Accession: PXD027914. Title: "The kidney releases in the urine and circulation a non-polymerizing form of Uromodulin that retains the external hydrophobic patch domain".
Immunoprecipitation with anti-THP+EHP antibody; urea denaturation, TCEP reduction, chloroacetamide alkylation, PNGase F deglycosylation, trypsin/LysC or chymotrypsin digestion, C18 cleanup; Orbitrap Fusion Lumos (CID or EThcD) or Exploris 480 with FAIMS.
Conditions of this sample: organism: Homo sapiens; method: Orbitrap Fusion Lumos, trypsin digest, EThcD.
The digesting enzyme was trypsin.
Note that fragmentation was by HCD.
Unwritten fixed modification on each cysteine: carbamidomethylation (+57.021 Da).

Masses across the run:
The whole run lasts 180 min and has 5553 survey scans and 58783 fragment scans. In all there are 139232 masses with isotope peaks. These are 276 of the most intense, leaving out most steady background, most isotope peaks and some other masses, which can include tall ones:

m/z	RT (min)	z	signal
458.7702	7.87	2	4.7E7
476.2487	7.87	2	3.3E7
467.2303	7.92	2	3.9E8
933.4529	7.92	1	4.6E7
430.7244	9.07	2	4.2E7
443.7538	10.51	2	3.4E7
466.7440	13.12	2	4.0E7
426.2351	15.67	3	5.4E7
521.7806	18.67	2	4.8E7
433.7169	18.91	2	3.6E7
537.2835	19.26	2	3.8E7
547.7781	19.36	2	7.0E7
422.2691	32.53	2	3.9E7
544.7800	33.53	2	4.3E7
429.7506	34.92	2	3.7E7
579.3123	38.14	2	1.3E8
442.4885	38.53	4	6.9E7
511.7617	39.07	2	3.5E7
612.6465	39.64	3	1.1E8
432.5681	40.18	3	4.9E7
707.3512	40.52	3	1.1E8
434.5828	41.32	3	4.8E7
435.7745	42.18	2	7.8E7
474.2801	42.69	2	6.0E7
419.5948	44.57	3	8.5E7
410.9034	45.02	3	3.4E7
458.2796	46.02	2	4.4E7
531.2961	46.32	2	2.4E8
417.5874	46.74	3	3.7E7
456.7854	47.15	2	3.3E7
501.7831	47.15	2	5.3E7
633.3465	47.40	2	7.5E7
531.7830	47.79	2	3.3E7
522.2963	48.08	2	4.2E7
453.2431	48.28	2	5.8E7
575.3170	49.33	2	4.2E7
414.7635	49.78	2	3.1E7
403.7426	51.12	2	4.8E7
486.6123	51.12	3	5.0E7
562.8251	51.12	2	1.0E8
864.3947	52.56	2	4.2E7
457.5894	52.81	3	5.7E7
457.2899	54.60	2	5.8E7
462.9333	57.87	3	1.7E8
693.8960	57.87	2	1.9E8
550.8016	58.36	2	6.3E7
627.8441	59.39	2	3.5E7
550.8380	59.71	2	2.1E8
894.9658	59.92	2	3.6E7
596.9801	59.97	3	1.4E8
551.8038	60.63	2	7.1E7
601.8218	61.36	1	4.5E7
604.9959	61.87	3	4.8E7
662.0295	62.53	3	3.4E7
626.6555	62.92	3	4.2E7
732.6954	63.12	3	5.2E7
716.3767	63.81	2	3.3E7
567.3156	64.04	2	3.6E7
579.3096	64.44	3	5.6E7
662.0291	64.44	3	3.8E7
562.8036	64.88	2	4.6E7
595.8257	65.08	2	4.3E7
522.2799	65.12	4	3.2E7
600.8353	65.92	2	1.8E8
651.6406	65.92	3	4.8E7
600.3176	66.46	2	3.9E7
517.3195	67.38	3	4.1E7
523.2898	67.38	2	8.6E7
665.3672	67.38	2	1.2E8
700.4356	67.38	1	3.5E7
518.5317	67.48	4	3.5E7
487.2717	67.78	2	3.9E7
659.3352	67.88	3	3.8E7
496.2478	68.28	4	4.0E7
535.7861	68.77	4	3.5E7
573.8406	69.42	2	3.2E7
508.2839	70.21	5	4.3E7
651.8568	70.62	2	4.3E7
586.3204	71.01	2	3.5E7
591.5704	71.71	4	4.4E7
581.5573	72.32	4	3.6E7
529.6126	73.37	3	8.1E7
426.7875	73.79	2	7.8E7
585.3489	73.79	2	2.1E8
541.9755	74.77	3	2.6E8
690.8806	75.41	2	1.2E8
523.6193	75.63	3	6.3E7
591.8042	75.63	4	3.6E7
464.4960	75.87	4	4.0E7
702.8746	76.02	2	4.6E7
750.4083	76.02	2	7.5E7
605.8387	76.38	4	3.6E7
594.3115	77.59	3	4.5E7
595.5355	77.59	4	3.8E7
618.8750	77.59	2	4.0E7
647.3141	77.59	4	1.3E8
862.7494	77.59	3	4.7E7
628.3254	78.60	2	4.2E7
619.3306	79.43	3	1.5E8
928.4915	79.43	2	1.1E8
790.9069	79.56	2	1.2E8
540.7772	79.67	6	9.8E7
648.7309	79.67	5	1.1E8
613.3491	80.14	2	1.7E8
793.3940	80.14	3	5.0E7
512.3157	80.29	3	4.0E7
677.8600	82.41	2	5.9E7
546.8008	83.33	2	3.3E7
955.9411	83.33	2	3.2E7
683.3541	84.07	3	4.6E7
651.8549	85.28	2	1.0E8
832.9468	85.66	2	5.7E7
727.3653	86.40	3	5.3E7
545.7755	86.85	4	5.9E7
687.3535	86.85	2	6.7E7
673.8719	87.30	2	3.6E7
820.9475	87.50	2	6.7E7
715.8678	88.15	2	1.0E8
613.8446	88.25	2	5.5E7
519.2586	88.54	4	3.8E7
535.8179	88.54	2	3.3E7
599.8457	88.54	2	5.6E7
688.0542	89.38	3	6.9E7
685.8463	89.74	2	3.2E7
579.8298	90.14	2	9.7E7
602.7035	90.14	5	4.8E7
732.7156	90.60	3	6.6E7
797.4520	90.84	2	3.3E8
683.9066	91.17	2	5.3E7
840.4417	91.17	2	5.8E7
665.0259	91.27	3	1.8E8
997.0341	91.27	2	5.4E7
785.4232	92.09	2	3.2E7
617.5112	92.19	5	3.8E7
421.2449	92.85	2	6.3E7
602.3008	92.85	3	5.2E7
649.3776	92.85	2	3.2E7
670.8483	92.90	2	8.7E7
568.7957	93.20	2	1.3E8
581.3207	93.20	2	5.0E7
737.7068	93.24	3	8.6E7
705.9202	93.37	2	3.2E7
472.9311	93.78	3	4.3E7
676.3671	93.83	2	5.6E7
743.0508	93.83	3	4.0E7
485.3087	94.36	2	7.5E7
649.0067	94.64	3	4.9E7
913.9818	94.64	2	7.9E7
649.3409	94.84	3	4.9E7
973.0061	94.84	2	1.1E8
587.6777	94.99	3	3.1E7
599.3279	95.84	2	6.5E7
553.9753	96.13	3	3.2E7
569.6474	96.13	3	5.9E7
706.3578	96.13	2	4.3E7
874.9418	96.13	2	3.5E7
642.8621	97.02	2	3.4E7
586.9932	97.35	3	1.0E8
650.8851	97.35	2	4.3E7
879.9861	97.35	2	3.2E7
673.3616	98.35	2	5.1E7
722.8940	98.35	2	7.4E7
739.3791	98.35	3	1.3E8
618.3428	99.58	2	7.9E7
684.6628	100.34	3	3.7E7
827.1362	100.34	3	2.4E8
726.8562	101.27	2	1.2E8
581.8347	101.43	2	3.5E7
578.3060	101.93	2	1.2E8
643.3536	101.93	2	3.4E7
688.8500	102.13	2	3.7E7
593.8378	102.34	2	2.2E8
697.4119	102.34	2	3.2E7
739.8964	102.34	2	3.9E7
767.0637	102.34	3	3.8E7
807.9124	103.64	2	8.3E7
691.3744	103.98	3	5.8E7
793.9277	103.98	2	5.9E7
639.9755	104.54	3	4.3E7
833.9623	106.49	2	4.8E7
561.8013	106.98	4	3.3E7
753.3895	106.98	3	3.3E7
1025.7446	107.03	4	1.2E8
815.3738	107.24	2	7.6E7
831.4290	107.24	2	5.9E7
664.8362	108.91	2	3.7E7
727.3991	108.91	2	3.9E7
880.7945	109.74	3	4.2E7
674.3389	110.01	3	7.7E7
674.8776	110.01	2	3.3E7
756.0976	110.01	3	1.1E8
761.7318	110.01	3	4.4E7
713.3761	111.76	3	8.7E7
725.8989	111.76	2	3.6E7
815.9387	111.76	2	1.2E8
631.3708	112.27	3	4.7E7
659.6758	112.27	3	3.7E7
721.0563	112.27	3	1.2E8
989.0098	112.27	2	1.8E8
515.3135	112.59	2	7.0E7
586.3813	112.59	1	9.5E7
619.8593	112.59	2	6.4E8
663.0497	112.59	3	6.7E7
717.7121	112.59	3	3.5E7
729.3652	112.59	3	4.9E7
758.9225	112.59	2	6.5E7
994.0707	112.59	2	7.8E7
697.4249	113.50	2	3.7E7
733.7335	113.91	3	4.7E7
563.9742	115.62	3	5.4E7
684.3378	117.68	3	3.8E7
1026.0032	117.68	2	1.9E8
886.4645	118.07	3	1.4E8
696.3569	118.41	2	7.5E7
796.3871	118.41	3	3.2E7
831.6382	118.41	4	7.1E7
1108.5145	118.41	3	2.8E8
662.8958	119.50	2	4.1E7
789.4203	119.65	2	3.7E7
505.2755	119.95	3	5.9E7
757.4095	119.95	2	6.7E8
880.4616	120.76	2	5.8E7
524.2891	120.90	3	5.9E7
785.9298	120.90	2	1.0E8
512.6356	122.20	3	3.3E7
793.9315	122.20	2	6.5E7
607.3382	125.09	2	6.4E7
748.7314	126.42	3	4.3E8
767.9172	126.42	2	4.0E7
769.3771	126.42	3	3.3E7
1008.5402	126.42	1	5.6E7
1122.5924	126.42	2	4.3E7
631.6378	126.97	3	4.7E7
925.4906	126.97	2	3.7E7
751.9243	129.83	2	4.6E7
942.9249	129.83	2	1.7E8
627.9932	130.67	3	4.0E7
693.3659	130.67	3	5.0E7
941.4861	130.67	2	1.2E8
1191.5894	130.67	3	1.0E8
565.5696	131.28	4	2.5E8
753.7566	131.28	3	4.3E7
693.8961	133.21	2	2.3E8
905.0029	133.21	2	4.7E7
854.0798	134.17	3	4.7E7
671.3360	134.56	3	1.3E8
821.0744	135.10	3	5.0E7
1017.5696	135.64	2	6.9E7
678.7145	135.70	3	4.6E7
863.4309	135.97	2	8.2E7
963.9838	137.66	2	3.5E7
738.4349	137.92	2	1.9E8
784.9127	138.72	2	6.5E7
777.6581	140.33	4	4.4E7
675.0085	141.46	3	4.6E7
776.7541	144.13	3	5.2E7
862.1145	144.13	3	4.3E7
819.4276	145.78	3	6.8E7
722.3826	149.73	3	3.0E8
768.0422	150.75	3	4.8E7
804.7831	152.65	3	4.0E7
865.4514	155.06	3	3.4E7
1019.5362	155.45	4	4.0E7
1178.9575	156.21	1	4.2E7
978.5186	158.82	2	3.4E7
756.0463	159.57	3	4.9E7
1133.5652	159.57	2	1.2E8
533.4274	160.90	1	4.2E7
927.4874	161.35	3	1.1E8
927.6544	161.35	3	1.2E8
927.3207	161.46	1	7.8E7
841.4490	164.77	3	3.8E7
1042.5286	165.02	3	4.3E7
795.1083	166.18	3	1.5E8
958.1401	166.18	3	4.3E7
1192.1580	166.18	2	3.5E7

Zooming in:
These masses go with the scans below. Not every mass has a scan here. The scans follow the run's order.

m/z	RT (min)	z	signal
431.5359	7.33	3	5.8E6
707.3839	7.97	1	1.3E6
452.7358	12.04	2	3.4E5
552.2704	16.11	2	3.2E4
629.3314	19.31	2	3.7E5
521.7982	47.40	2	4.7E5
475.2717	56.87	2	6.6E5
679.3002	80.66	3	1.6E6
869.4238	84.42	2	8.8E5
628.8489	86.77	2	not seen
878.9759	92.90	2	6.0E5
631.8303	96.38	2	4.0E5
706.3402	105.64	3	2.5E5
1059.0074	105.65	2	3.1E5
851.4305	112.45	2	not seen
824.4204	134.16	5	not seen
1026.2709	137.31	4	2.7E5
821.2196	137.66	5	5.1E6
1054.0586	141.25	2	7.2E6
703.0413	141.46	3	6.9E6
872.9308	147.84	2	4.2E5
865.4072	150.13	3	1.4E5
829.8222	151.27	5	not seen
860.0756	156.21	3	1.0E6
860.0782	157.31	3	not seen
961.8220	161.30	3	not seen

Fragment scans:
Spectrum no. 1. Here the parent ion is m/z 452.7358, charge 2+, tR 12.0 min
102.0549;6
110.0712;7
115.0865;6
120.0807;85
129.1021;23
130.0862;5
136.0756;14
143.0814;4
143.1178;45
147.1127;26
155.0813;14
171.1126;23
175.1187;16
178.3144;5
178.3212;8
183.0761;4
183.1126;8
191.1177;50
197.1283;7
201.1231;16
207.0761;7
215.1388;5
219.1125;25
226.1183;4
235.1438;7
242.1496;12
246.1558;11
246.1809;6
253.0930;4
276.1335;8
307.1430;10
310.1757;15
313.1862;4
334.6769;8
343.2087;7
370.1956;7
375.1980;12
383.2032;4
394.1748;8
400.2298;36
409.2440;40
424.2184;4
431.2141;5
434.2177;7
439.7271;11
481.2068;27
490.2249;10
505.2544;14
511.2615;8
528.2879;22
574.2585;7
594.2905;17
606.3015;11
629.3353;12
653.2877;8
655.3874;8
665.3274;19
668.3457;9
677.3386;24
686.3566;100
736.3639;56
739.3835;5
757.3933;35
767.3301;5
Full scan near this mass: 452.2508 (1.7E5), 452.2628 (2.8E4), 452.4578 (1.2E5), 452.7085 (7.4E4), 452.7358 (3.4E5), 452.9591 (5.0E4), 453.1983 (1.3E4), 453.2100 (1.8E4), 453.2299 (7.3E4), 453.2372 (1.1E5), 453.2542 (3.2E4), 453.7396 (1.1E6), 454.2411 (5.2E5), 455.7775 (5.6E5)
Possible peptides:
1. FAGTQGPAR (prob. 99%)
Matched peaks:
y1: 175.12
y2: 246.16
y3: 343.21
y4: 400.23
y5: 528.29
y6: 629.34
y7: 686.36
y8: 757.39
b2: 219.11
b3: 276.13
y4-17: 383.20
y5-17: 511.26
y7-18: 668.35
y7-18(2+): 334.68
y8-18: 739.38
y8-18(2+): 370.20
a2: 191.12
GP internal: 155.08
GPA internal: 226.12
Imm-F: 120.08
Probably mixed in: QAEIAM(ox)HDKNYDEAR/4 at m/z 452.46, with y3 375.20, y4 490.22, y5 653.29, y6 767.33

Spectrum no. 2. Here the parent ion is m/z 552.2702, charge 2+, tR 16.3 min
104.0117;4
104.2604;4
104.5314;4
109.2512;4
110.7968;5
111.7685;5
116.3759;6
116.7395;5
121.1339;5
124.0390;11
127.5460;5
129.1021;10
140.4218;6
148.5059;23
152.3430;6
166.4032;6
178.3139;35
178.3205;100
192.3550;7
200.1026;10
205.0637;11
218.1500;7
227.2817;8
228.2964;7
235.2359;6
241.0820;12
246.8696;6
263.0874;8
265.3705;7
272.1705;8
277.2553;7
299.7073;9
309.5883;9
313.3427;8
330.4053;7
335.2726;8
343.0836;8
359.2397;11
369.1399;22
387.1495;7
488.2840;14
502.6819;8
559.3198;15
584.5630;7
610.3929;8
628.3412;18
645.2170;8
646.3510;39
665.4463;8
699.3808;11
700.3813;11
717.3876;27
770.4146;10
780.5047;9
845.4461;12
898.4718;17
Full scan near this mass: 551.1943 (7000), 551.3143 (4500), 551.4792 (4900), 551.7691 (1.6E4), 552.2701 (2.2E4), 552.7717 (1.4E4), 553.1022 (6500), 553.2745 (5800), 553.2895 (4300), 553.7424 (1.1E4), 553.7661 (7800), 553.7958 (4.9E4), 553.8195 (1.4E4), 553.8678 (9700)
Possible peptides:
1. EEQASAEALR (prob. 99%)
Matched peaks:
y3: 359.24
y4: 488.28
y5: 559.32
y6: 646.35
y7: 717.39
y8: 845.45
b3: 387.15
y6-18: 628.34
y7-18: 699.38
b2-18: 241.08
b3-18: 369.14

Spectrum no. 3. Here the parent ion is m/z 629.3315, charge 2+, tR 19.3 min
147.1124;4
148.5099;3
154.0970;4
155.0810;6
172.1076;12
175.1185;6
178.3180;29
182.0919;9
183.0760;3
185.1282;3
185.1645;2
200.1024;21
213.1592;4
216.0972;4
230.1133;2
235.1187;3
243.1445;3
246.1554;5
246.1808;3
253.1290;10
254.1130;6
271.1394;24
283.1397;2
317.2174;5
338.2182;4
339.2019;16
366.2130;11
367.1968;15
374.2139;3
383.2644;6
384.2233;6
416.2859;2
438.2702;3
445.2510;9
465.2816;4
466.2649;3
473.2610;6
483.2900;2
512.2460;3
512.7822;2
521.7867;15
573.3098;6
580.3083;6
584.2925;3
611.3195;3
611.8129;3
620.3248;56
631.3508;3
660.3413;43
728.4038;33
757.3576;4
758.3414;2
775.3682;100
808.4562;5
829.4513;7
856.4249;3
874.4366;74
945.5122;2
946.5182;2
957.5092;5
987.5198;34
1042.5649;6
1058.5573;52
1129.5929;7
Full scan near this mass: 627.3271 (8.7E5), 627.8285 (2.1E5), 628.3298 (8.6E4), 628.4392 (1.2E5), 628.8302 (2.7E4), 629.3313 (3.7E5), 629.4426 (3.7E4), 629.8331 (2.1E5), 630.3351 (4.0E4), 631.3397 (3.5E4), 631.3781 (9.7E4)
Possible peptides:
1. QAALVDSQAQAR (prob. 99%)
Matched peaks:
y1: 175.12
y2: 246.16
y3: 374.21
y4: 445.25
y5: 573.31
y6: 660.34
y7: 775.37
y8: 874.44
y9: 987.52
y10: 1058.56
y11: 1129.59
b2: 200.10
b3: 271.14
b4: 384.22
b5: 483.29
y7-18: 757.36
y7-17: 758.34
y8-18: 856.42
b2-18: 182.09
b2-17: 183.08
b3-18: 253.13
b3-17: 254.11
b4-18: 366.21
b4-17: 367.20
b5-18: 465.28
b5-17: 466.26
b6-18: 580.31
a2: 172.11
a3: 243.14
prec-18(2+): 620.32
AL internal: 185.13
LV-28 internal: 185.16
LV internal: 213.16
SQ internal: 216.10

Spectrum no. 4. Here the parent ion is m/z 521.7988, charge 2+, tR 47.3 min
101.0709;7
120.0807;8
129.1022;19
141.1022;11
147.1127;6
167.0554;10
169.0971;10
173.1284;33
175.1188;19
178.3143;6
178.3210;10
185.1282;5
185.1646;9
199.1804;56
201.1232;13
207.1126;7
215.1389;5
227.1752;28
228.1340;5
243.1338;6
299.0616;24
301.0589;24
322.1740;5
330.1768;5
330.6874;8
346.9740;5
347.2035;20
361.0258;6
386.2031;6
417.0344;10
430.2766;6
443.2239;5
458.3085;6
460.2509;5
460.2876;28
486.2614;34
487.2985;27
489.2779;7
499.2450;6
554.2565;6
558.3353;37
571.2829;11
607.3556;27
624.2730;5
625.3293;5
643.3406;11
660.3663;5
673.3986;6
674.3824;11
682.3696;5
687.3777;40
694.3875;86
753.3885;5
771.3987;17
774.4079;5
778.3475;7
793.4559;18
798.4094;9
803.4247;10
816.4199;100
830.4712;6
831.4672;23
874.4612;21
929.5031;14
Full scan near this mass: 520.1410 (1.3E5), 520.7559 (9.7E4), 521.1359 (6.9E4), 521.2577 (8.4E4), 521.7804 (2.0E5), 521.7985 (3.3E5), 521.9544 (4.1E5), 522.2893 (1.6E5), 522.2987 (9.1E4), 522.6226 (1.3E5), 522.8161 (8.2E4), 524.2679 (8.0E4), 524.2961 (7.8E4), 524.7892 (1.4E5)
Possible peptides:
1. LLEEAGGVVR (prob. 99%)
Matched peaks:
y1: 175.12
y4: 430.28
y5: 487.30
y6: 558.34
y7: 687.38
y8: 816.42
y9: 929.50
b2: 227.18
y8-18: 798.41
a2: 199.18

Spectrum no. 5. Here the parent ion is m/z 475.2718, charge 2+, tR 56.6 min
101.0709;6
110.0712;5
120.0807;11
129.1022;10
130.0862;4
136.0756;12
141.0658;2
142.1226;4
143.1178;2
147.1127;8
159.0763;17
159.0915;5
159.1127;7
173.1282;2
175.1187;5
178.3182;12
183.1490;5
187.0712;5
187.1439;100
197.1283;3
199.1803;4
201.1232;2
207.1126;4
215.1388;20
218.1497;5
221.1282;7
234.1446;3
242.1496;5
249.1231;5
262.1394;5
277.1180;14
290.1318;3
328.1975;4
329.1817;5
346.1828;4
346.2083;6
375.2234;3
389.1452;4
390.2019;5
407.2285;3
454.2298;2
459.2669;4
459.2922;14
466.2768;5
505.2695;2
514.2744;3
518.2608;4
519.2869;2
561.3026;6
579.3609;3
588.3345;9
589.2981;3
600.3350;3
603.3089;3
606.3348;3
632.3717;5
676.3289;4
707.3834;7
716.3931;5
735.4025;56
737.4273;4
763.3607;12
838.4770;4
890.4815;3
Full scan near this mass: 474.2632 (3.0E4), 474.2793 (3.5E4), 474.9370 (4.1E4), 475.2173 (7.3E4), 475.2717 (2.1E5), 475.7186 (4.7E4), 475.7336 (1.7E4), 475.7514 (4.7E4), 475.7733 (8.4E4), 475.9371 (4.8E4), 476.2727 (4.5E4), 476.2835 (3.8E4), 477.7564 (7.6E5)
Possible peptides:
1. TIFELQAK (prob. 99%)
Matched peaks:
y1: 147.11
y2: 218.15
y3: 346.21
y4: 459.29
y5: 588.33
y6: 735.40
b2: 215.14
y1-18: 129.10
y1-17: 130.09
y2-17: 201.12
y3-18: 328.20
y3-17: 329.18
b2-18: 197.13
a2: 187.14
LQ internal: 242.15
FE-28 internal: 249.12
FE internal: 277.12
IFE internal: 390.20
FELQ internal: 518.26
Imm-Q: 101.07
Imm-F: 120.08

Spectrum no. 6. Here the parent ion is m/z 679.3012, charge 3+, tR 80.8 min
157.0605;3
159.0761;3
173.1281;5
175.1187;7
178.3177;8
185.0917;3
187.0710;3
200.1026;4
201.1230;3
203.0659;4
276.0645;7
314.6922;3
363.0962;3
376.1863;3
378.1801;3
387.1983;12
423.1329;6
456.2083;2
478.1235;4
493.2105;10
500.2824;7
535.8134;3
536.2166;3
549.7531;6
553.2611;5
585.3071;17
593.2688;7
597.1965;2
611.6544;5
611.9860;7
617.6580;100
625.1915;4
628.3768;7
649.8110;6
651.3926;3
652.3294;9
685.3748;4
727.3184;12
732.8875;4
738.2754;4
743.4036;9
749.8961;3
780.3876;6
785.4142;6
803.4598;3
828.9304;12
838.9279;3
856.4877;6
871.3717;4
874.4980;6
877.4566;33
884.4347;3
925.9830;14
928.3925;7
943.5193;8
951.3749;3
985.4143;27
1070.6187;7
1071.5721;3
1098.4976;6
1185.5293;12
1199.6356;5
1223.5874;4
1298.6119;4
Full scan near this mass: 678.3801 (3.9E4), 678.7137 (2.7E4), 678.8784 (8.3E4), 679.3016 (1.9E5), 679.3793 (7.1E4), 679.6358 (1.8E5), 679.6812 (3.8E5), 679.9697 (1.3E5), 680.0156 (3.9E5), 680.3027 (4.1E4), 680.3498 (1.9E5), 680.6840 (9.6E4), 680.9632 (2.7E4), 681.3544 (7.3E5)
Possible peptides:
1. SDCDFIISLGGGSPHDCAK (prob. 99%)
Matched peaks:
y3: 378.18
y4: 493.21
y6: 727.32
y8: 871.37
y9: 928.39
y10: 985.41
y11: 1098.50
y11(2+): 549.75
y12: 1185.53
y12(2+): 593.27
y13: 1298.61
y13(2+): 649.81
b2: 203.07
b3: 363.10
b4: 478.12
b5: 625.19
b6: 738.28
y2-17: 201.12
a5: 597.20
DFI internal: 376.19
CDF internal: 423.13
CDFI internal: 536.22

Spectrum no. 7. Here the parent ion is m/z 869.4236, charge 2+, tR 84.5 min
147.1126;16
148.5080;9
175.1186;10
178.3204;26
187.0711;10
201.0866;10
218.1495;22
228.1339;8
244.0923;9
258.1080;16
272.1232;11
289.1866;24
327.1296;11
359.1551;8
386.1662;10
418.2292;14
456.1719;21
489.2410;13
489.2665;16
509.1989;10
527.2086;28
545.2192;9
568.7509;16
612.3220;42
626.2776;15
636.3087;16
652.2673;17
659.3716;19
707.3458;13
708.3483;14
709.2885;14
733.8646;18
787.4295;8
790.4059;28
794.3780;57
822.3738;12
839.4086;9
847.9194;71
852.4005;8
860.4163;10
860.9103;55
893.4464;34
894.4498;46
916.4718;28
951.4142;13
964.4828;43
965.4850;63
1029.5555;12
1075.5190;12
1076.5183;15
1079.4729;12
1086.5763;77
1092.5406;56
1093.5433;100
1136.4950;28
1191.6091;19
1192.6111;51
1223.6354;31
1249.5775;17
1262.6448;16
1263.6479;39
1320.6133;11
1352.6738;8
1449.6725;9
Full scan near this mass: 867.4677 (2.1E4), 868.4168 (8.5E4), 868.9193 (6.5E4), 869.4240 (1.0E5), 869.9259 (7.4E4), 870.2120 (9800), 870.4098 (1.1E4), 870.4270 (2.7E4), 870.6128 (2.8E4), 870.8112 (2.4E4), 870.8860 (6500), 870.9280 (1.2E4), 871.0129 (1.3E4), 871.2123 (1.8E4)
Possible peptides:
1. (carb)-DINEHGIEQGLAEAAK (prob. 35%)
Matched peaks:
y1: 147.11
y2: 218.15
y3: 289.19
y4: 418.23
y5: 489.27
y7: 659.37
y8: 787.43
y9: 916.47
y10: 1029.56
y11: 1086.58
y12: 1223.64
y12(2+): 612.32
y13: 1352.67
y14(2+): 733.86
y15(2+): 790.41
b2: 272.12
b3: 386.17
b5: 652.27
b6: 709.29
b7: 822.37
b8: 951.41
b9: 1079.47
b10: 1136.50
b10(2+): 568.75
b11: 1249.58
b12: 1320.61
a7: 794.38
prec-18(2+): 860.42
prec-17(2+): 860.91
AE internal: 201.09
IN internal: 228.13
NE internal: 244.09
EQ internal: 258.11

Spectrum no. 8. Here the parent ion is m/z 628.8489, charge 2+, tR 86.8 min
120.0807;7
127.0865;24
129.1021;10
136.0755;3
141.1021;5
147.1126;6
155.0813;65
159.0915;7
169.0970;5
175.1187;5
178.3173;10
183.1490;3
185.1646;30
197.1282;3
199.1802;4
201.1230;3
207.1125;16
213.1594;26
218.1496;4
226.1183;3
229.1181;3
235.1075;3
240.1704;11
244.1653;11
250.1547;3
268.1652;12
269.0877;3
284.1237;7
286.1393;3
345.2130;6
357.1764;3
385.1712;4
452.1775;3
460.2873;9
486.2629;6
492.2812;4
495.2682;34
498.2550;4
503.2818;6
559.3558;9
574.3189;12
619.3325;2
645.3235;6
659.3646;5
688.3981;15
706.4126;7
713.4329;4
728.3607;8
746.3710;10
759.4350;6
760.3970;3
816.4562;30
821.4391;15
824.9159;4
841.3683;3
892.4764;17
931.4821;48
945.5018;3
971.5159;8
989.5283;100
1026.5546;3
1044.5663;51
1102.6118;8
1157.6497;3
Possible peptides:
1. GPLPADTLFTPK (prob. 99%)
Matched peaks:
y1: 147.11
y2: 244.17
y3: 345.21
y4: 492.28
y6: 706.41
y7: 821.44
y8: 892.48
y9: 989.53
y9(2+): 495.27
y10: 1102.61
b2: 155.08
b3: 268.17
y1-18: 129.10
y6-18: 688.40
y9-18: 971.52
y9-18(2+): 486.26
b3-18: 250.15
a2: 127.09
a3: 240.17
PA-28 internal: 141.10
PA internal: 169.10
PAD internal: 284.12
PADT internal: 385.17
PADTL internal: 498.26
PADTLF internal: 645.32
Imm-F: 120.08

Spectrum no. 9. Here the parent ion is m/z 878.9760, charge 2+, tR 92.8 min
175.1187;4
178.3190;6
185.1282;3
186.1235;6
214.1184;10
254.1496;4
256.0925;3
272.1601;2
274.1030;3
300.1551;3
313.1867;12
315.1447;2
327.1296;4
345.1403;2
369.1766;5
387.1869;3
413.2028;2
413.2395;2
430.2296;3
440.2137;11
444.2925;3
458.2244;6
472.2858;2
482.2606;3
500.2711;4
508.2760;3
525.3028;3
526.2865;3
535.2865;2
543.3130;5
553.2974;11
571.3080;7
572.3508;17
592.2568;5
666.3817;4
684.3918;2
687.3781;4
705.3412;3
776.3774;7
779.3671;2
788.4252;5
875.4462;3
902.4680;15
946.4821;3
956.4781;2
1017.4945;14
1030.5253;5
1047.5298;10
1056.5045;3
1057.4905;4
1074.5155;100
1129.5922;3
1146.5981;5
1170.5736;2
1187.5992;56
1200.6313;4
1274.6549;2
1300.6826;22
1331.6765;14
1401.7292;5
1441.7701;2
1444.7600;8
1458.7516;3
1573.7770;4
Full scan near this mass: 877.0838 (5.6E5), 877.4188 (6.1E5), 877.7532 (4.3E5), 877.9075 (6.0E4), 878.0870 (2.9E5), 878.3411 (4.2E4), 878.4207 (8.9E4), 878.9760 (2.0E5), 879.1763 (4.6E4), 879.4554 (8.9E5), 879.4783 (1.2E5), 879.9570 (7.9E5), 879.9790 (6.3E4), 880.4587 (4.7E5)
Possible peptides:
1. NVVIGQVTAVALSDDQK (prob. 99%)
Matched peaks:
y5: 592.26
y6: 705.34
y7: 776.38
y8: 875.45
y9: 946.48
y10: 1047.53
y11: 1146.60
y12: 1274.65
y13: 1331.68
y14: 1444.76
b2: 214.12
b3: 313.19
a2: 186.12
Probably mixed in: LADGTLLGDNTDGAGLVR/2 at m/z 879.46, with y1 175.12, b2 185.13, b3 300.16, y4 444.29, b5 458.22, b6 571.31, y6 572.35, b7 684.39, y7 687.38, y8 788.43, y9 902.47, y10 1017.49, y11 1074.52, y12 1187.60, y13 1300.68, y14 1401.73, y15 1458.75, y16 1573.78

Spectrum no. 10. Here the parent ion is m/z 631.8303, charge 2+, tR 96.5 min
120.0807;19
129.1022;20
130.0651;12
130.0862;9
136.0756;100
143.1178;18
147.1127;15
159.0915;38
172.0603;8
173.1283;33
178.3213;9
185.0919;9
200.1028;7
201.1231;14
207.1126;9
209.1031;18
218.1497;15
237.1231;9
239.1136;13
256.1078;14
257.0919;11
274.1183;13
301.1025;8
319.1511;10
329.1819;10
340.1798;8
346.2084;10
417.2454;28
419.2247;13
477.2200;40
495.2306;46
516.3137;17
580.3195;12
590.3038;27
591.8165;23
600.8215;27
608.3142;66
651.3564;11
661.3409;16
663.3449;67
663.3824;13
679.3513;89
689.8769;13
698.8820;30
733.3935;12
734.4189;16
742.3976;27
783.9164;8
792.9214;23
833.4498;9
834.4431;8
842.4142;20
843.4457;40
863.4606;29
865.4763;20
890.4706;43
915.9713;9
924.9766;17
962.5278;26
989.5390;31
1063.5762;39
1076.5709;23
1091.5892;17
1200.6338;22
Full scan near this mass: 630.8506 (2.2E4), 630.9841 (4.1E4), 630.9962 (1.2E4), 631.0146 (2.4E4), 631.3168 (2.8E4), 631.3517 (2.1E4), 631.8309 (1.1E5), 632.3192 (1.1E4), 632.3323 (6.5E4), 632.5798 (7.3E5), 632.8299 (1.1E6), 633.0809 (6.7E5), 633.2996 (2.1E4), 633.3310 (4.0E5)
Possible peptides:
1. WSVGGLPFTGNK (prob. 99%)
Matched peaks:
y1: 147.11
y4: 419.22
y6: 663.34
y8: 833.45
y9: 890.47
y10: 989.54
y11: 1076.57
b2: 274.12
y1-18: 129.10
y1-17: 130.09
b2-18: 256.11
b7-18: 679.35
Imm-F: 120.08
Imm-W: 159.09

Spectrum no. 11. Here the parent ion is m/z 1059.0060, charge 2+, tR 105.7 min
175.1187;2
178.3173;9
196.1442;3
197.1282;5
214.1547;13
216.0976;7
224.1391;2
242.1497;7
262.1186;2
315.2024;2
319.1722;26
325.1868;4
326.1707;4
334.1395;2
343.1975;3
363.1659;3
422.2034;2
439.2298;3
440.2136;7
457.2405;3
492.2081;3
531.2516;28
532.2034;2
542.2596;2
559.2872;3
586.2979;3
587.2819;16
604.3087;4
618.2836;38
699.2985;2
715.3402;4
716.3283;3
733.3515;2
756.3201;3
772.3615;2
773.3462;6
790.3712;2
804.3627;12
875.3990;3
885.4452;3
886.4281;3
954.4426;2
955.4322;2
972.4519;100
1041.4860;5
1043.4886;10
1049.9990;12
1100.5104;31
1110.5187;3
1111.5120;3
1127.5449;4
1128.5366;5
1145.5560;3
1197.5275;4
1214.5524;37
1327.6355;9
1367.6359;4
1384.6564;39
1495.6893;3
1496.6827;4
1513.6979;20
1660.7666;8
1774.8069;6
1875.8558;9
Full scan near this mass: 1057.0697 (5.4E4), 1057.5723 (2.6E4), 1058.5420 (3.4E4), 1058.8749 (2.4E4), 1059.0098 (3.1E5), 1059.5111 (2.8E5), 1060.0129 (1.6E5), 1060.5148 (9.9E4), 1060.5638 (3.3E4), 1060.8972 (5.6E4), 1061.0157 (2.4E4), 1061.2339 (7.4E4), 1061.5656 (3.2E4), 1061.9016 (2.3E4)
Possible peptides:
1. QITNFEGLNGAPAWSPDGSR (prob. 99%)
Matched peaks:
y1: 175.12
y3: 319.17
y5: 531.25
y6: 618.28
y7: 804.36
y8: 875.40
y9: 972.45
y10: 1043.49
y11: 1100.51
y12: 1214.55
y13: 1327.64
y14: 1384.66
y15: 1513.70
y16: 1660.77
y17: 1774.81
y18: 1875.86
b2: 242.15
b3: 343.20
b4: 457.24
b5: 604.31
b6: 733.35
b7: 790.37
b11: 1145.56
y9-18: 954.44
y9-17: 955.43
y12-17: 1197.53
y14-17: 1367.64
y15-18: 1495.69
y15-17: 1496.68
b2-18: 224.14
b3-18: 325.19
b3-17: 326.17
b4-18: 439.23
b4-17: 440.21
b5-18: 586.30
b5-17: 587.28
b6-18: 715.34
b6-17: 716.33
b7-18: 772.36
b7-17: 773.35
b8-18: 885.45
b8-17: 886.43
b11-18: 1127.54
b11-17: 1128.54
a2: 214.15
a3: 315.20
prec-18(2+): 1050.00
TN internal: 216.10
NF internal: 262.12
FEG internal: 334.14
TNF internal: 363.17
TNFE internal: 492.21

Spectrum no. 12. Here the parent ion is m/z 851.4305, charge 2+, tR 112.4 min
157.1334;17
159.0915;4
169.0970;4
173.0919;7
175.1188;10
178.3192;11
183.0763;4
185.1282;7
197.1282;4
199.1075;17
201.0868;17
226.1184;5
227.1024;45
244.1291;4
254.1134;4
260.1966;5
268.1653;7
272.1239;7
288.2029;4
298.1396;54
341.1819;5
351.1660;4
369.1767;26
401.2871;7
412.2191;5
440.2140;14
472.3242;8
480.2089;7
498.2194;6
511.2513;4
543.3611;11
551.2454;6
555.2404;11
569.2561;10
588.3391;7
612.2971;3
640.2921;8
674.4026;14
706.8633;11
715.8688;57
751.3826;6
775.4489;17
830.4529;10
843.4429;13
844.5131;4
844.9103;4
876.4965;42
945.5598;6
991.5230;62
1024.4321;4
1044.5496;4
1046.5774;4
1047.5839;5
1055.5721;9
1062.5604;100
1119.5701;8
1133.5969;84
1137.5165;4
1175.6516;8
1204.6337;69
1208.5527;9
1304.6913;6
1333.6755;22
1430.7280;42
Possible peptides:
1. EAAPEAAADTTMAALLR (prob. 99%)
Matched peaks:
y1: 175.12
y2: 288.20
y3: 401.29
y4: 472.32
y5: 543.36
y6: 674.40
y7: 775.45
y8: 876.50
y9: 991.52
y10: 1062.56
y11: 1133.60
y12: 1204.63
y13: 1333.68
y14: 1430.73
y14(2+): 715.87
y15(2+): 751.38
b2: 201.09
b3: 272.12
b4: 369.18
b5: 498.22
b6: 569.26
b7: 640.29
y10-18: 1044.55
y14-18(2+): 706.86
b2-18: 183.08
b3-18: 254.11
b4-18: 351.17
b5-18: 480.21
b6-18: 551.25
a2: 173.09
a3: 244.13
a4: 341.18
a7: 612.30
AL-28 internal: 157.13
AP internal: 169.10
AL internal: 185.13
PE-28 internal: 199.11
PE internal: 227.10
APE internal: 298.14
PEAAA internal: 440.21
PEAAAD internal: 555.24
Probably mixed in: LTALETETGLTIAEIK/2 at m/z 851.98, with y2 260.20, y8 844.51, y9 945.56, y11 1175.65, y12 1304.69

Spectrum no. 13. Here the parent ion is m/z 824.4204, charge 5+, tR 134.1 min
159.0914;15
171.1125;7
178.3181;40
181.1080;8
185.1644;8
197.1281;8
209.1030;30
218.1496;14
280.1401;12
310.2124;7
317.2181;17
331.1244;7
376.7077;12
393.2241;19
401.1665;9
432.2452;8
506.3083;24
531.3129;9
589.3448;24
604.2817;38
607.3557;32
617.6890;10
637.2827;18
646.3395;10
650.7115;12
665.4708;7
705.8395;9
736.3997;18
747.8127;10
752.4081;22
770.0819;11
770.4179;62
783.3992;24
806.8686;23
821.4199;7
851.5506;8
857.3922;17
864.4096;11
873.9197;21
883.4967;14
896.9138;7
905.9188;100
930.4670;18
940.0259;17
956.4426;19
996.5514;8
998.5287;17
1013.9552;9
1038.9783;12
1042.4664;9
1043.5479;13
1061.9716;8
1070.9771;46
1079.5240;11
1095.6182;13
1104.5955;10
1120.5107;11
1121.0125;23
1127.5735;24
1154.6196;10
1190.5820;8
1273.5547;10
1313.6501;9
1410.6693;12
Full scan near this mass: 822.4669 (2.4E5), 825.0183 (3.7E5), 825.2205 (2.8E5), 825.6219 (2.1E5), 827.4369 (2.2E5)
Possible peptides:
1. HAAILTYIDEWKKPVLVGGDTPTSDGYM(ox)LFHDVDVAK (prob. 50%)
2. HAAILTYIDEWKKPVIVGGDTPTSDGYM(ox)LFHDVDVAK (prob. 50%)
These differ only by I and L, which have the same mass.
Matched peaks (best match):
y2: 218.15
y3: 317.22
y4: 432.25
y5: 531.31
y6: 646.34
y7: 783.40
y8: 930.47
y9: 1043.55
y10: 1190.58
y12: 1410.67
y12(2+): 705.84
y14(2+): 806.87
y15(2+): 857.39
y16(2+): 905.92
y16(3+): 604.28
y17(2+): 956.44
y18(2+): 1013.96
y19(2+): 1042.47
y20(2+): 1070.98
y21(2+): 1120.51
b2: 209.10
b3: 280.14
b4: 393.22
b5: 506.31
b6: 607.36
b7: 770.42
b8: 883.50
b9: 998.53
b10: 1127.57
b11: 1313.65
b16(2+): 940.03
b20(3+): 736.40
b21(2+): 1154.62
b21(3+): 770.08
y16-64(2+): 873.92
y16-18(2+): 896.91
y20-64(2+): 1038.98
y20-18(2+): 1061.97
b6-18: 589.34
b7-18: 752.41
b7-18(2+): 376.71
a2: 181.11
VA internal: 171.11
PV internal: 197.13
PVL internal: 310.21
GGDT internal: 331.12
PTSD internal: 401.17
Imm-W: 159.09
y21(2+) isotope: 1121.01

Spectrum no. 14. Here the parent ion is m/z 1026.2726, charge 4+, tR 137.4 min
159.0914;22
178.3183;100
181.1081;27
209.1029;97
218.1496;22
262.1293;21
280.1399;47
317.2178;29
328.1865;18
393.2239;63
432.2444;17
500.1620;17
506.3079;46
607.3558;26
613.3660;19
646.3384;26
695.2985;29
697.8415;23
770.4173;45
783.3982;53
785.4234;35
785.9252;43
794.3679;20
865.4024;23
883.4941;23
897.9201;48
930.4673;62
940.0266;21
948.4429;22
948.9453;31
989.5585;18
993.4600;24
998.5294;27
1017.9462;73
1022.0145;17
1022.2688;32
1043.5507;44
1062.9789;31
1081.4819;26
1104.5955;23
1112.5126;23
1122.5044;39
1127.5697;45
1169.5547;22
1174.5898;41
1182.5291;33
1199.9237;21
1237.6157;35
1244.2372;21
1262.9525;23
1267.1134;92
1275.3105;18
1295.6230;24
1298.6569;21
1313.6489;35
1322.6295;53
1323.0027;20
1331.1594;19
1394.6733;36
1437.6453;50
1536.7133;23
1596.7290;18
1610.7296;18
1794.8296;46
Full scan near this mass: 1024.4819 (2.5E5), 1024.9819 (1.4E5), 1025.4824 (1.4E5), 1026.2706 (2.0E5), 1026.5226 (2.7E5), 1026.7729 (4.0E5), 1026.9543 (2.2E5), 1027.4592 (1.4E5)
Possible peptides:
1. HAAILTYIDEWKKPVLVGGDTPTSDGYMLFHDVDVAK (prob. 50%)
2. HAAILTYIDEWKKPVIVGGDTPTSDGYMLFHDVDVAK (prob. 50%)
These differ only by I and L, which have the same mass.
Matched peaks (best match):
y2: 218.15
y3: 317.22
y4: 432.24
y6: 646.34
y7: 783.40
y8: 930.47
y9: 1043.55
y10: 1174.59
y12: 1394.67
y12(2+): 697.84
y14: 1596.73
y16: 1794.83
y16(2+): 897.92
y17(2+): 948.44
y20(2+): 1062.98
y21(2+): 1112.51
y24(2+): 1267.11
y25(2+): 1331.16
y35(3+): 1298.66
b2: 209.10
b3: 280.14
b4: 393.22
b5: 506.31
b6: 607.36
b7: 770.42
b8: 883.49
b9: 998.53
b10: 1127.57
b11: 1313.65
b13(2+): 785.42
b16(2+): 940.03
b17(2+): 989.56
b3-18: 262.13
a2: 181.11
prec-17(4+): 1022.01
Imm-W: 159.09
b13(2+) isotope: 785.93
y17(2+) isotope: 948.95
prec-17(4+) isotope: 1022.27

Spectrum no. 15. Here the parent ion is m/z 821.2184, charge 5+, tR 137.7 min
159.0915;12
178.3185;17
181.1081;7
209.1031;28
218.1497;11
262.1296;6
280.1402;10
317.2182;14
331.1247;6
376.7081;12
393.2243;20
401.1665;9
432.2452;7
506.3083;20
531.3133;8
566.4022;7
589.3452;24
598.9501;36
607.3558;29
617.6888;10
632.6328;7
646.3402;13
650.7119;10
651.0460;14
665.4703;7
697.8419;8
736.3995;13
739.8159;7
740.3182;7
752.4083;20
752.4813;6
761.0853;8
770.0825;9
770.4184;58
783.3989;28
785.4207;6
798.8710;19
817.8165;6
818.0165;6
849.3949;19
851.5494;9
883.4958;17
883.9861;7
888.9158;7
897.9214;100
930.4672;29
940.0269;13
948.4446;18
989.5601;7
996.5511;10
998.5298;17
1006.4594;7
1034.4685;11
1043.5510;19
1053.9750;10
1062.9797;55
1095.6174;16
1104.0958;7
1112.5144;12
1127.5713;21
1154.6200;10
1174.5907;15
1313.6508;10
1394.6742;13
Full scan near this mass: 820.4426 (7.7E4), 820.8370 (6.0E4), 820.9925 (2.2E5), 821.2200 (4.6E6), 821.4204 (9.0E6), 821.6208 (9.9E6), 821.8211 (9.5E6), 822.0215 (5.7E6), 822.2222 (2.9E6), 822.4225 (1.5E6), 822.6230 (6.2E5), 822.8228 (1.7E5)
Possible peptides:
1. HAAILTYIDEWKKPVLVGGDTPTSDGYMLFHDVDVAK (prob. 50%)
2. HAAILTYIDEWKKPVIVGGDTPTSDGYMLFHDVDVAK (prob. 50%)
These differ only by I and L, which have the same mass.
Matched peaks (best match):
y2: 218.15
y3: 317.22
y4: 432.25
y5: 531.31
y6: 646.34
y7: 783.40
y8: 930.47
y9: 1043.55
y10: 1174.59
y12: 1394.67
y12(2+): 697.84
y14(2+): 798.87
y15(2+): 849.39
y16(2+): 897.92
y16(3+): 598.95
y17(2+): 948.44
y17(3+): 632.63
y19(2+): 1034.47
y20(2+): 1062.98
y21(2+): 1112.51
b2: 209.10
b3: 280.14
b4: 393.22
b5: 506.31
b6: 607.36
b7: 770.42
b8: 883.50
b9: 998.53
b10: 1127.57
b11: 1313.65
b13(2+): 785.42
b16(2+): 940.03
b17(2+): 989.56
b20(2+): 1104.10
b20(3+): 736.40
b21(2+): 1154.62
b21(3+): 770.08
y16-18(2+): 888.92
y20-18(2+): 1053.98
b3-18: 262.13
b6-18: 589.35
b7-18: 752.41
b7-18(2+): 376.71
a2: 181.11
prec-17(5+): 817.82
GGDT internal: 331.12
PTSD internal: 401.17
Imm-W: 159.09
prec-17(5+) isotope: 818.02

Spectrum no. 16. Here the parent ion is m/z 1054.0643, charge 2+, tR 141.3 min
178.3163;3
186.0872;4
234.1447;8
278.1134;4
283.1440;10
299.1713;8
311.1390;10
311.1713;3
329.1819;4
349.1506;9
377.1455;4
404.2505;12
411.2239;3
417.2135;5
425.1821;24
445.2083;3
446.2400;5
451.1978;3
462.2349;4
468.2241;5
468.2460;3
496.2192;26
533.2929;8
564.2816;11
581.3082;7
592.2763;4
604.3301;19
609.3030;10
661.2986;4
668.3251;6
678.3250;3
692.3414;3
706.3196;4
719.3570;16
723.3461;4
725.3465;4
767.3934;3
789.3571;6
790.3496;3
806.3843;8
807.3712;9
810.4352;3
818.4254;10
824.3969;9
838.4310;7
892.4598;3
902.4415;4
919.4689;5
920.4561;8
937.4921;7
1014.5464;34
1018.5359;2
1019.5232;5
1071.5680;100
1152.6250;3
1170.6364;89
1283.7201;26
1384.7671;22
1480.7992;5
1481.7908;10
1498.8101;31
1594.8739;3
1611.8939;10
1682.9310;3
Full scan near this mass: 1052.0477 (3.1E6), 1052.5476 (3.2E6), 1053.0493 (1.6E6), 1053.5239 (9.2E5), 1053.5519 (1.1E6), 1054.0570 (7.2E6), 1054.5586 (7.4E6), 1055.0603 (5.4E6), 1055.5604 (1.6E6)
Possible peptides:
1. FYNALNTIVGPVVDAEGISK (prob. 90%)
Matched peaks:
y2: 234.14
y4: 404.25
y5: 533.29
y6: 604.33
y7: 719.36
y8: 818.43
y10: 1014.55
y11: 1071.57
y12: 1170.64
y13: 1283.72
y14: 1384.77
y15: 1498.81
y16: 1611.89
y17: 1682.93
b2: 311.14
b3: 425.18
b4: 496.22
b5: 609.30
b6: 723.35
b7: 824.40
y12-18: 1152.63
y15-18: 1480.80
y15-17: 1481.79
y16-17: 1594.87
b5-17: 592.28
b6-17: 706.32
b7-18: 806.38
b7-17: 807.37
b8-18: 919.47
b8-17: 920.46
b9-18: 1018.54
b9-17: 1019.52
a2: 283.14
a4: 468.22
a5: 581.31
NA internal: 186.09
YN internal: 278.11
NAL internal: 299.17
LNT-18 internal: 311.17
LNT internal: 329.18
YNA internal: 349.15
PVVD internal: 411.22
YNAL internal: 462.23

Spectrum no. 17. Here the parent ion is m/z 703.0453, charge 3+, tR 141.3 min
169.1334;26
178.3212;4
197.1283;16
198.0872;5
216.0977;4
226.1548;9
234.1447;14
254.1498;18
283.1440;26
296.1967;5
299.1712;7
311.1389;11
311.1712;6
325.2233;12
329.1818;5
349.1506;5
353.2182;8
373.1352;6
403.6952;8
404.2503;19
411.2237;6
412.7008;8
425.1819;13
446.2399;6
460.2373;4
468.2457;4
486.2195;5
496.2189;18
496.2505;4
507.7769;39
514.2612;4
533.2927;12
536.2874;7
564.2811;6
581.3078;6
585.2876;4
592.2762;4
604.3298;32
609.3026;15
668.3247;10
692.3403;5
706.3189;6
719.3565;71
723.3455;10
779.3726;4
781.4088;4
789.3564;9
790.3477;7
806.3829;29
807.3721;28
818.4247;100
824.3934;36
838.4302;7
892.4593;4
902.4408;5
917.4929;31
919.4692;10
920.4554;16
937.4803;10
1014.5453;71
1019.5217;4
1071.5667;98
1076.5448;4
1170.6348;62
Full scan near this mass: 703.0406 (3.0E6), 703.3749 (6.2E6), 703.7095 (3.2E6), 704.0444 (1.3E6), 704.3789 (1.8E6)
Same neutral mass as scan 16, at another charge and at about the same time. The peaks in common include that scan's y4, y5, y6, y7, y8, y10, y11 and y12.
Possible peptides:
1. FYNALNTIVGPVVDAEGISK (prob. 90%)
Matched peaks:
y2: 234.14
y4: 404.25
y5: 533.29
y6: 604.33
y7: 719.36
y8: 818.42
y9: 917.49
y10: 1014.55
y10(2+): 507.78
y11: 1071.57
y11(2+): 536.29
y12: 1170.63
b2: 311.14
b3: 425.18
b4: 496.22
b5: 609.30
b6: 723.35
b7: 824.39
b8: 937.48
b5-17: 592.28
b6-17: 706.32
b7-18: 806.38
b7-17: 807.37
b8-18: 919.47
b8-17: 920.46
b9-17: 1019.52
b10-17: 1076.54
a2: 283.14
a5: 581.31
PV-28 internal: 169.13
PV internal: 197.13
NT-18 internal: 198.09
NT internal: 216.10
VGP internal: 254.15
PVV internal: 296.20
NAL internal: 299.17
LNT-18 internal: 311.17
LNT internal: 329.18
YNA internal: 349.15
VGPV internal: 353.22
DAEG internal: 373.14
PVVD internal: 411.22

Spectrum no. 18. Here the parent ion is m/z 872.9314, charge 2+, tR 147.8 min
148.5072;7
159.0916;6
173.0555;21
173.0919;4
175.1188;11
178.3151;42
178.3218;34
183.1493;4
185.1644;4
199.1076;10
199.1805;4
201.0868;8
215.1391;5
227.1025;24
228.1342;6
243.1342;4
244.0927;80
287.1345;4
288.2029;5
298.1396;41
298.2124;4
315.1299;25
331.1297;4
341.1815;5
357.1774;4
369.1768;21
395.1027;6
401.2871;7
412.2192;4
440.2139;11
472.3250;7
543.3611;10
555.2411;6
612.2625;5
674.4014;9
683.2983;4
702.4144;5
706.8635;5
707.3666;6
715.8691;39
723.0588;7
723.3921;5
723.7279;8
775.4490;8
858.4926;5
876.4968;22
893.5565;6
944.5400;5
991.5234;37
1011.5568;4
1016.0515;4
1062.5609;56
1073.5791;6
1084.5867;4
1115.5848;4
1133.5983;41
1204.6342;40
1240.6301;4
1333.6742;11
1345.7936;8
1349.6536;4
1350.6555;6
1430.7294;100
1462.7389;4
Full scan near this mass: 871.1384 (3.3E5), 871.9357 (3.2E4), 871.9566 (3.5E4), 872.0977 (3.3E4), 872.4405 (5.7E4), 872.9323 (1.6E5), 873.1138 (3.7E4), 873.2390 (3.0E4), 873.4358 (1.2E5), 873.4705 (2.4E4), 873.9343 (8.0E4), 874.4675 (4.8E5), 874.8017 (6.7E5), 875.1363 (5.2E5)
Against scan 12, the neutral mass is about 43.00 Da heavier. The peaks in common include scan 12's y8, y9, y10, y11, y12, y13, y14 and y14(2+). Moved by the same mass: scan 12's b2 to 244.09, b3 to 315.13, b6 to 612.26, b7 to 683.30.
Possible peptides:
1. (carb)-EAAPEAAADTTMAALLR (prob. 90%)
Matched peaks:
y1: 175.12
y2: 288.20
y3: 401.29
y4: 472.33
y5: 543.36
y6: 674.40
y7: 775.45
y8: 876.50
y9: 991.52
y10: 1062.56
y11: 1133.60
y12: 1204.63
y13: 1333.67
y14: 1430.73
y14(2+): 715.87
b1: 173.06
b2: 244.09
b3: 315.13
b6: 612.26
b7: 683.30
y8-18: 858.49
y11-18: 1115.58
y14-18(2+): 706.86
a3: 287.13
EA-28 internal: 173.09
PE-28 internal: 199.11
EA internal: 201.09
PE internal: 227.10
APE internal: 298.14
ALL internal: 298.21
AAPE internal: 369.18
PEAAA internal: 440.21
PEAAAD internal: 555.24
y14-18(2+) isotope: 707.37

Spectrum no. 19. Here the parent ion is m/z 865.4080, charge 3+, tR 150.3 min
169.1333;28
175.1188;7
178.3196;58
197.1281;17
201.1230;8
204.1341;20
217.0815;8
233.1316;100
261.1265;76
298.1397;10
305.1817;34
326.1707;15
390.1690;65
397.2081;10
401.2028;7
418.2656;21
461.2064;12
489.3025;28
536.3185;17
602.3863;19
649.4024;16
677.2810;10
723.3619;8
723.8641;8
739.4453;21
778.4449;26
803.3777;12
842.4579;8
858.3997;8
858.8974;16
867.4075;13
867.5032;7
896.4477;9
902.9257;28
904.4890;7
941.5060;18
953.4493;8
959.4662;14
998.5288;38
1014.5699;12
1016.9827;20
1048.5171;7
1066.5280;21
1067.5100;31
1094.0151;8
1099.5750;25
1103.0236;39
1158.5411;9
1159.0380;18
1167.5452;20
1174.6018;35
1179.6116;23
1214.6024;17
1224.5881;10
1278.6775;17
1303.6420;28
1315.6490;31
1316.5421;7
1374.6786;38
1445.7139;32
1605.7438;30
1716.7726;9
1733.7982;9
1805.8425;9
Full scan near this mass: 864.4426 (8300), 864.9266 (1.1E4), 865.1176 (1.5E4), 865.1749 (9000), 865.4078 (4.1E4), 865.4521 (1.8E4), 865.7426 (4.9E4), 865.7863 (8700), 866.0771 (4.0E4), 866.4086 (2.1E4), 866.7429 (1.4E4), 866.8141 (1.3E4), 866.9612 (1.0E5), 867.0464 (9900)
Possible peptides:
1. M(ox)LEATDLAQCAAECFQHLALTGK (prob. 99%)
Matched peaks:
y2: 204.13
y3: 305.18
y4: 418.27
y5: 489.30
y6: 602.39
y7: 739.45
y8: 867.50
y9: 1014.57
y10: 1174.60
y11: 1303.64
y12: 1374.68
y13: 1445.71
y13(2+): 723.36
y14: 1605.74
y14(2+): 803.38
y15: 1733.80
y15(2+): 867.41
y16(2+): 902.93
y17(2+): 959.47
y18(2+): 1016.98
y19(2+): 1067.51
y20(2+): 1103.02
y21(2+): 1167.55
b2: 261.13
b3: 390.17
b4: 461.21
b6: 677.28
y4-17(2+): 201.12
y15-17: 1716.77
y15-18(2+): 858.40
y15-17(2+): 858.90
y20-18(2+): 1094.02
y21-18(2+): 1158.54
y21-17(2+): 1159.04
b2-64: 197.13
b3-64: 326.17
b4-64: 397.21
a2: 233.13
TD internal: 217.08
ATDL internal: 401.20
y13(2+) isotope: 723.86

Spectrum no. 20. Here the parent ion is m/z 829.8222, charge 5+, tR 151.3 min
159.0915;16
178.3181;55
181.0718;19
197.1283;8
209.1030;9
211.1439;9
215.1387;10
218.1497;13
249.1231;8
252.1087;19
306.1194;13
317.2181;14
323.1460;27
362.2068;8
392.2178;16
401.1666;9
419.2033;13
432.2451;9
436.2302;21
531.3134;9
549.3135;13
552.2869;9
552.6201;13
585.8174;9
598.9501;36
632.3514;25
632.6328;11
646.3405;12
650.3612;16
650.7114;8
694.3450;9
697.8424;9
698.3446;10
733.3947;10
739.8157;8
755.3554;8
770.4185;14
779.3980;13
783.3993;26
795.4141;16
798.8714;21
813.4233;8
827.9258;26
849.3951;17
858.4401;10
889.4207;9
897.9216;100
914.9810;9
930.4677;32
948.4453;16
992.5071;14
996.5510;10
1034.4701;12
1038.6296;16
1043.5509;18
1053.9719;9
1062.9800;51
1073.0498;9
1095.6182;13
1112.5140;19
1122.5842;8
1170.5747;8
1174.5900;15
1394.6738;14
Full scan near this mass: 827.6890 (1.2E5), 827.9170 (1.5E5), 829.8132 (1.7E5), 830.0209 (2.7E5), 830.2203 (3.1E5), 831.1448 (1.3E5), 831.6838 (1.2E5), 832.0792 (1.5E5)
Possible peptides:
1. (carb)-HAAILTYIDEWKKPVLVGGDTPTSDGYMLFHDVDVAK (prob. 45%)
2. (carb)-HAAILTYIDEWKKPVIVGGDTPTSDGYMLFHDVDVAK (prob. 45%)
These differ only by I and L, which have the same mass.
Matched peaks (best match):
y2: 218.15
y3: 317.22
y4: 432.25
y5: 531.31
y6: 646.34
y7: 783.40
y8: 930.47
y9: 1043.55
y10: 1174.59
y12: 1394.67
y12(2+): 697.84
y13(2+): 755.36
y14(2+): 798.87
y15(2+): 849.40
y16(2+): 897.92
y16(3+): 598.95
y17(2+): 948.45
y17(3+): 632.63
y19(2+): 1034.47
y20(2+): 1062.98
y21(2+): 1112.51
y27(3+): 992.51
b1: 181.07
b2: 252.11
b3: 323.15
b4: 436.23
b5: 549.31
b6: 650.36
b7: 813.42
b10: 1170.57
y20-18(2+): 1053.97
b6-18: 632.35
b7-18: 795.41
PV internal: 197.13
LT internal: 215.14
PTSD internal: 401.17
Imm-W: 159.09
y12(2+) isotope: 698.34

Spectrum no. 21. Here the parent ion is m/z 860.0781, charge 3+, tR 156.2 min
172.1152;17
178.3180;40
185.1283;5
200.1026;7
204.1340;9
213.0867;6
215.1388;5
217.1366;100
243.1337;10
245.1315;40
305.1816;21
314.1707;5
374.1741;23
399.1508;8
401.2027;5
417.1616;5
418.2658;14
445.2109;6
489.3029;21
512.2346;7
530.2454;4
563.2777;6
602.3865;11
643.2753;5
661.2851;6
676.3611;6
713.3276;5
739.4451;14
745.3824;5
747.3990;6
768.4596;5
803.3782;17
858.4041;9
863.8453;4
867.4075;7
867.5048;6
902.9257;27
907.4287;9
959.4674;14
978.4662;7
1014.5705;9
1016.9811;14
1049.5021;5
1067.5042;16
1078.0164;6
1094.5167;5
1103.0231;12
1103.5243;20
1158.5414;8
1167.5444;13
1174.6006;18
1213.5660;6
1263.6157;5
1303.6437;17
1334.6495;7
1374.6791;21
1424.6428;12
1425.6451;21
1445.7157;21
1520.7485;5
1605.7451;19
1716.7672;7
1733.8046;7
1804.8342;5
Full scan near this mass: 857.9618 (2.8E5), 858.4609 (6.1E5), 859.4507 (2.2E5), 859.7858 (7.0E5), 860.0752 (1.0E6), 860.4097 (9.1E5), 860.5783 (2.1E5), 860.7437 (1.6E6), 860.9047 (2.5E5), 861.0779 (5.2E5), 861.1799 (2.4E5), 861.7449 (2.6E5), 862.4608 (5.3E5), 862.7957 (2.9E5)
Relative to scan 19, this peptide measures about 15.99 Da lighter. Recurring here: that scan's y15, y15(2+), y16(2+), y17(2+), y18(2+), y19(2+), y20(2+) and y21(2+). Moved by the same mass: that scan's b2 to 245.13, b3 to 374.17, b4 to 445.21, b6 to 661.29.
Possible peptides:
1. MLEATDLAQCAAECFQHLALTGK (prob. 99%)
Matched peaks:
y2: 204.13
y3: 305.18
y4: 418.27
y5: 489.30
y6: 602.39
y7: 739.45
y8: 867.50
y9: 1014.57
y10: 1174.60
y11: 1303.64
y12: 1374.68
y13: 1445.72
y14: 1605.75
y14(2+): 803.38
y15: 1733.80
y15(2+): 867.41
y16: 1804.83
y16(2+): 902.93
y17(2+): 959.47
y18(2+): 1016.98
y19(2+): 1067.50
y20(2+): 1103.02
y21(2+): 1167.54
b2: 245.13
b3: 374.17
b4: 445.21
b6: 661.29
y15-17: 1716.77
y15-18(2+): 858.40
y20-17(2+): 1094.52
y21-18(2+): 1158.54
b6-18: 643.28
a2: 217.14
LA internal: 185.13
AQ internal: 200.10
LT internal: 215.14
LE internal: 243.13
LEA internal: 314.17
ATDL internal: 401.20
EATD internal: 417.16
y20(2+) isotope: 1103.52

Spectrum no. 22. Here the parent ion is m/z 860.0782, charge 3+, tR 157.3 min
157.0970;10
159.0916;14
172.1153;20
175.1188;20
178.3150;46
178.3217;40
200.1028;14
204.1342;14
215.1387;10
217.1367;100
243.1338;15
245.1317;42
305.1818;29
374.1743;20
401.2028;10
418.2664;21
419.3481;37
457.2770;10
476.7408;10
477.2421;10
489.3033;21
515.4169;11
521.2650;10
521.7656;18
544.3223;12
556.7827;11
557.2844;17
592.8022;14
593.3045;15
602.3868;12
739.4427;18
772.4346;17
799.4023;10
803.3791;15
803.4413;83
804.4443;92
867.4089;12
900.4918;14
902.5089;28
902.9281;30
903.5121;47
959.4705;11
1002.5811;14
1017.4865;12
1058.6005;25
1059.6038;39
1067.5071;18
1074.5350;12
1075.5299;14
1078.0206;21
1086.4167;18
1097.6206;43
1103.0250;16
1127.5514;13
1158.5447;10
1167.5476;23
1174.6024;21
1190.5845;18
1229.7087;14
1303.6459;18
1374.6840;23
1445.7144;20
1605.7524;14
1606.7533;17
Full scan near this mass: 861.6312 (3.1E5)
Same precursor as scan 21. Recurring here: that scan's y14, y14(2+), y15(2+), y16(2+), y17(2+), y19(2+), y20(2+) and y21(2+).
Possible peptides:
1. MLEATDLAQCAAECFQHLALTGK (prob. 99%)
Matched peaks:
y2: 204.13
y3: 305.18
y4: 418.27
y5: 489.30
y6: 602.39
y7: 739.44
y10: 1174.60
y11: 1303.65
y12: 1374.68
y13: 1445.71
y14: 1605.75
y14(2+): 803.38
y15(2+): 867.41
y16(2+): 902.93
y17(2+): 959.47
y19(2+): 1067.51
y20(2+): 1103.03
y21(2+): 1167.55
b2: 245.13
b3: 374.17
y21-18(2+): 1158.54
a2: 217.14
ATDL internal: 401.20
y14 isotope: 1606.75

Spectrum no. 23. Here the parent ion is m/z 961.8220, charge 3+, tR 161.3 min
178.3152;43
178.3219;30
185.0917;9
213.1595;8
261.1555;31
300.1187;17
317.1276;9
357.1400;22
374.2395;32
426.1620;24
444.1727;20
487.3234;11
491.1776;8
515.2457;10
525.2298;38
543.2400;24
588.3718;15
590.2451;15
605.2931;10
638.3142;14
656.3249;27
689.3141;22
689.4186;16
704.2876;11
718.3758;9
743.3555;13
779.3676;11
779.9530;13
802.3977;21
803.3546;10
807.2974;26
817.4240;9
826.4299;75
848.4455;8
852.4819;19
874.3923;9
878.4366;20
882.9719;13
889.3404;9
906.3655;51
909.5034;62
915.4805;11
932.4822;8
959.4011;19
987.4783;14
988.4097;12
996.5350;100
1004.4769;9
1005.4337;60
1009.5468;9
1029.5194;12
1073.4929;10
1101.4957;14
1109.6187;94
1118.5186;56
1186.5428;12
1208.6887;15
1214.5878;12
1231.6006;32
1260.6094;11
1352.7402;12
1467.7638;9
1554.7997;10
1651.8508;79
Possible peptides: no reliable match
Part of the spectrum fits: MANPDDYVVLIPSDGSVISGYTTIINK/3 at m/z 961.49, with y2 261.16, b3 317.13, y3 374.24, y4 487.32, y5 588.37, y6 689.42, b7 807.30, y7 852.48, b8 906.37, y8 909.50, y9 996.54, b9 1005.43, y10 1109.62, b10 1118.52, y11 1208.69, b11 1231.60, y13 1352.74, y14 1467.76, y15 1554.80, y16 1651.85

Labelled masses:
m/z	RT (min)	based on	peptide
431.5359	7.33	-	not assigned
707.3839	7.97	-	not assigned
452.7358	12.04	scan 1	FAGTQGPAR
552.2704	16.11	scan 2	EEQASAEALR
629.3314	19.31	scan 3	QAALVDSQAQAR
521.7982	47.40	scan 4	LLEEAGGVVR
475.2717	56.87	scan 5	TIFELQAK
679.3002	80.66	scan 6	SDCDFIISLGGGSPHDCAK
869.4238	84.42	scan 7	(carb)-DINEHGIEQGLAEAAK (only a guess)
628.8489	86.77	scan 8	GPLPADTLFTPK
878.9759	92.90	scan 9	NVVIGQVTAVALSDDQK
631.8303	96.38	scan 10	WSVGGLPFTGNK
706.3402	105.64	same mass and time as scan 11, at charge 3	QITNFEGLNGAPAWSPDGSR
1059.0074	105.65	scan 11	QITNFEGLNGAPAWSPDGSR
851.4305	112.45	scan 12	EAAPEAAADTTMAALLR
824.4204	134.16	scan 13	HAAILTYIDEWKKPVLVGGDTPTSDGYM(ox)LFHDVDVAK (I or L uncertain)
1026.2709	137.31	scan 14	HAAILTYIDEWKKPVLVGGDTPTSDGYMLFHDVDVAK (I or L uncertain)
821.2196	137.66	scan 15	HAAILTYIDEWKKPVLVGGDTPTSDGYMLFHDVDVAK (I or L uncertain)
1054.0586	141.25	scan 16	FYNALNTIVGPVVDAEGISK
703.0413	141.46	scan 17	FYNALNTIVGPVVDAEGISK
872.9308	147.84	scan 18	(carb)-EAAPEAAADTTMAALLR
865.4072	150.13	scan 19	M(ox)LEATDLAQCAAECFQHLALTGK
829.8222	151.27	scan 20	(carb)-HAAILTYIDEWKKPVLVGGDTPTSDGYMLFHDVDVAK (I or L uncertain)
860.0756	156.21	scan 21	MLEATDLAQCAAECFQHLALTGK
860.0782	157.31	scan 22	MLEATDLAQCAAECFQHLALTGK
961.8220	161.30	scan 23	not assigned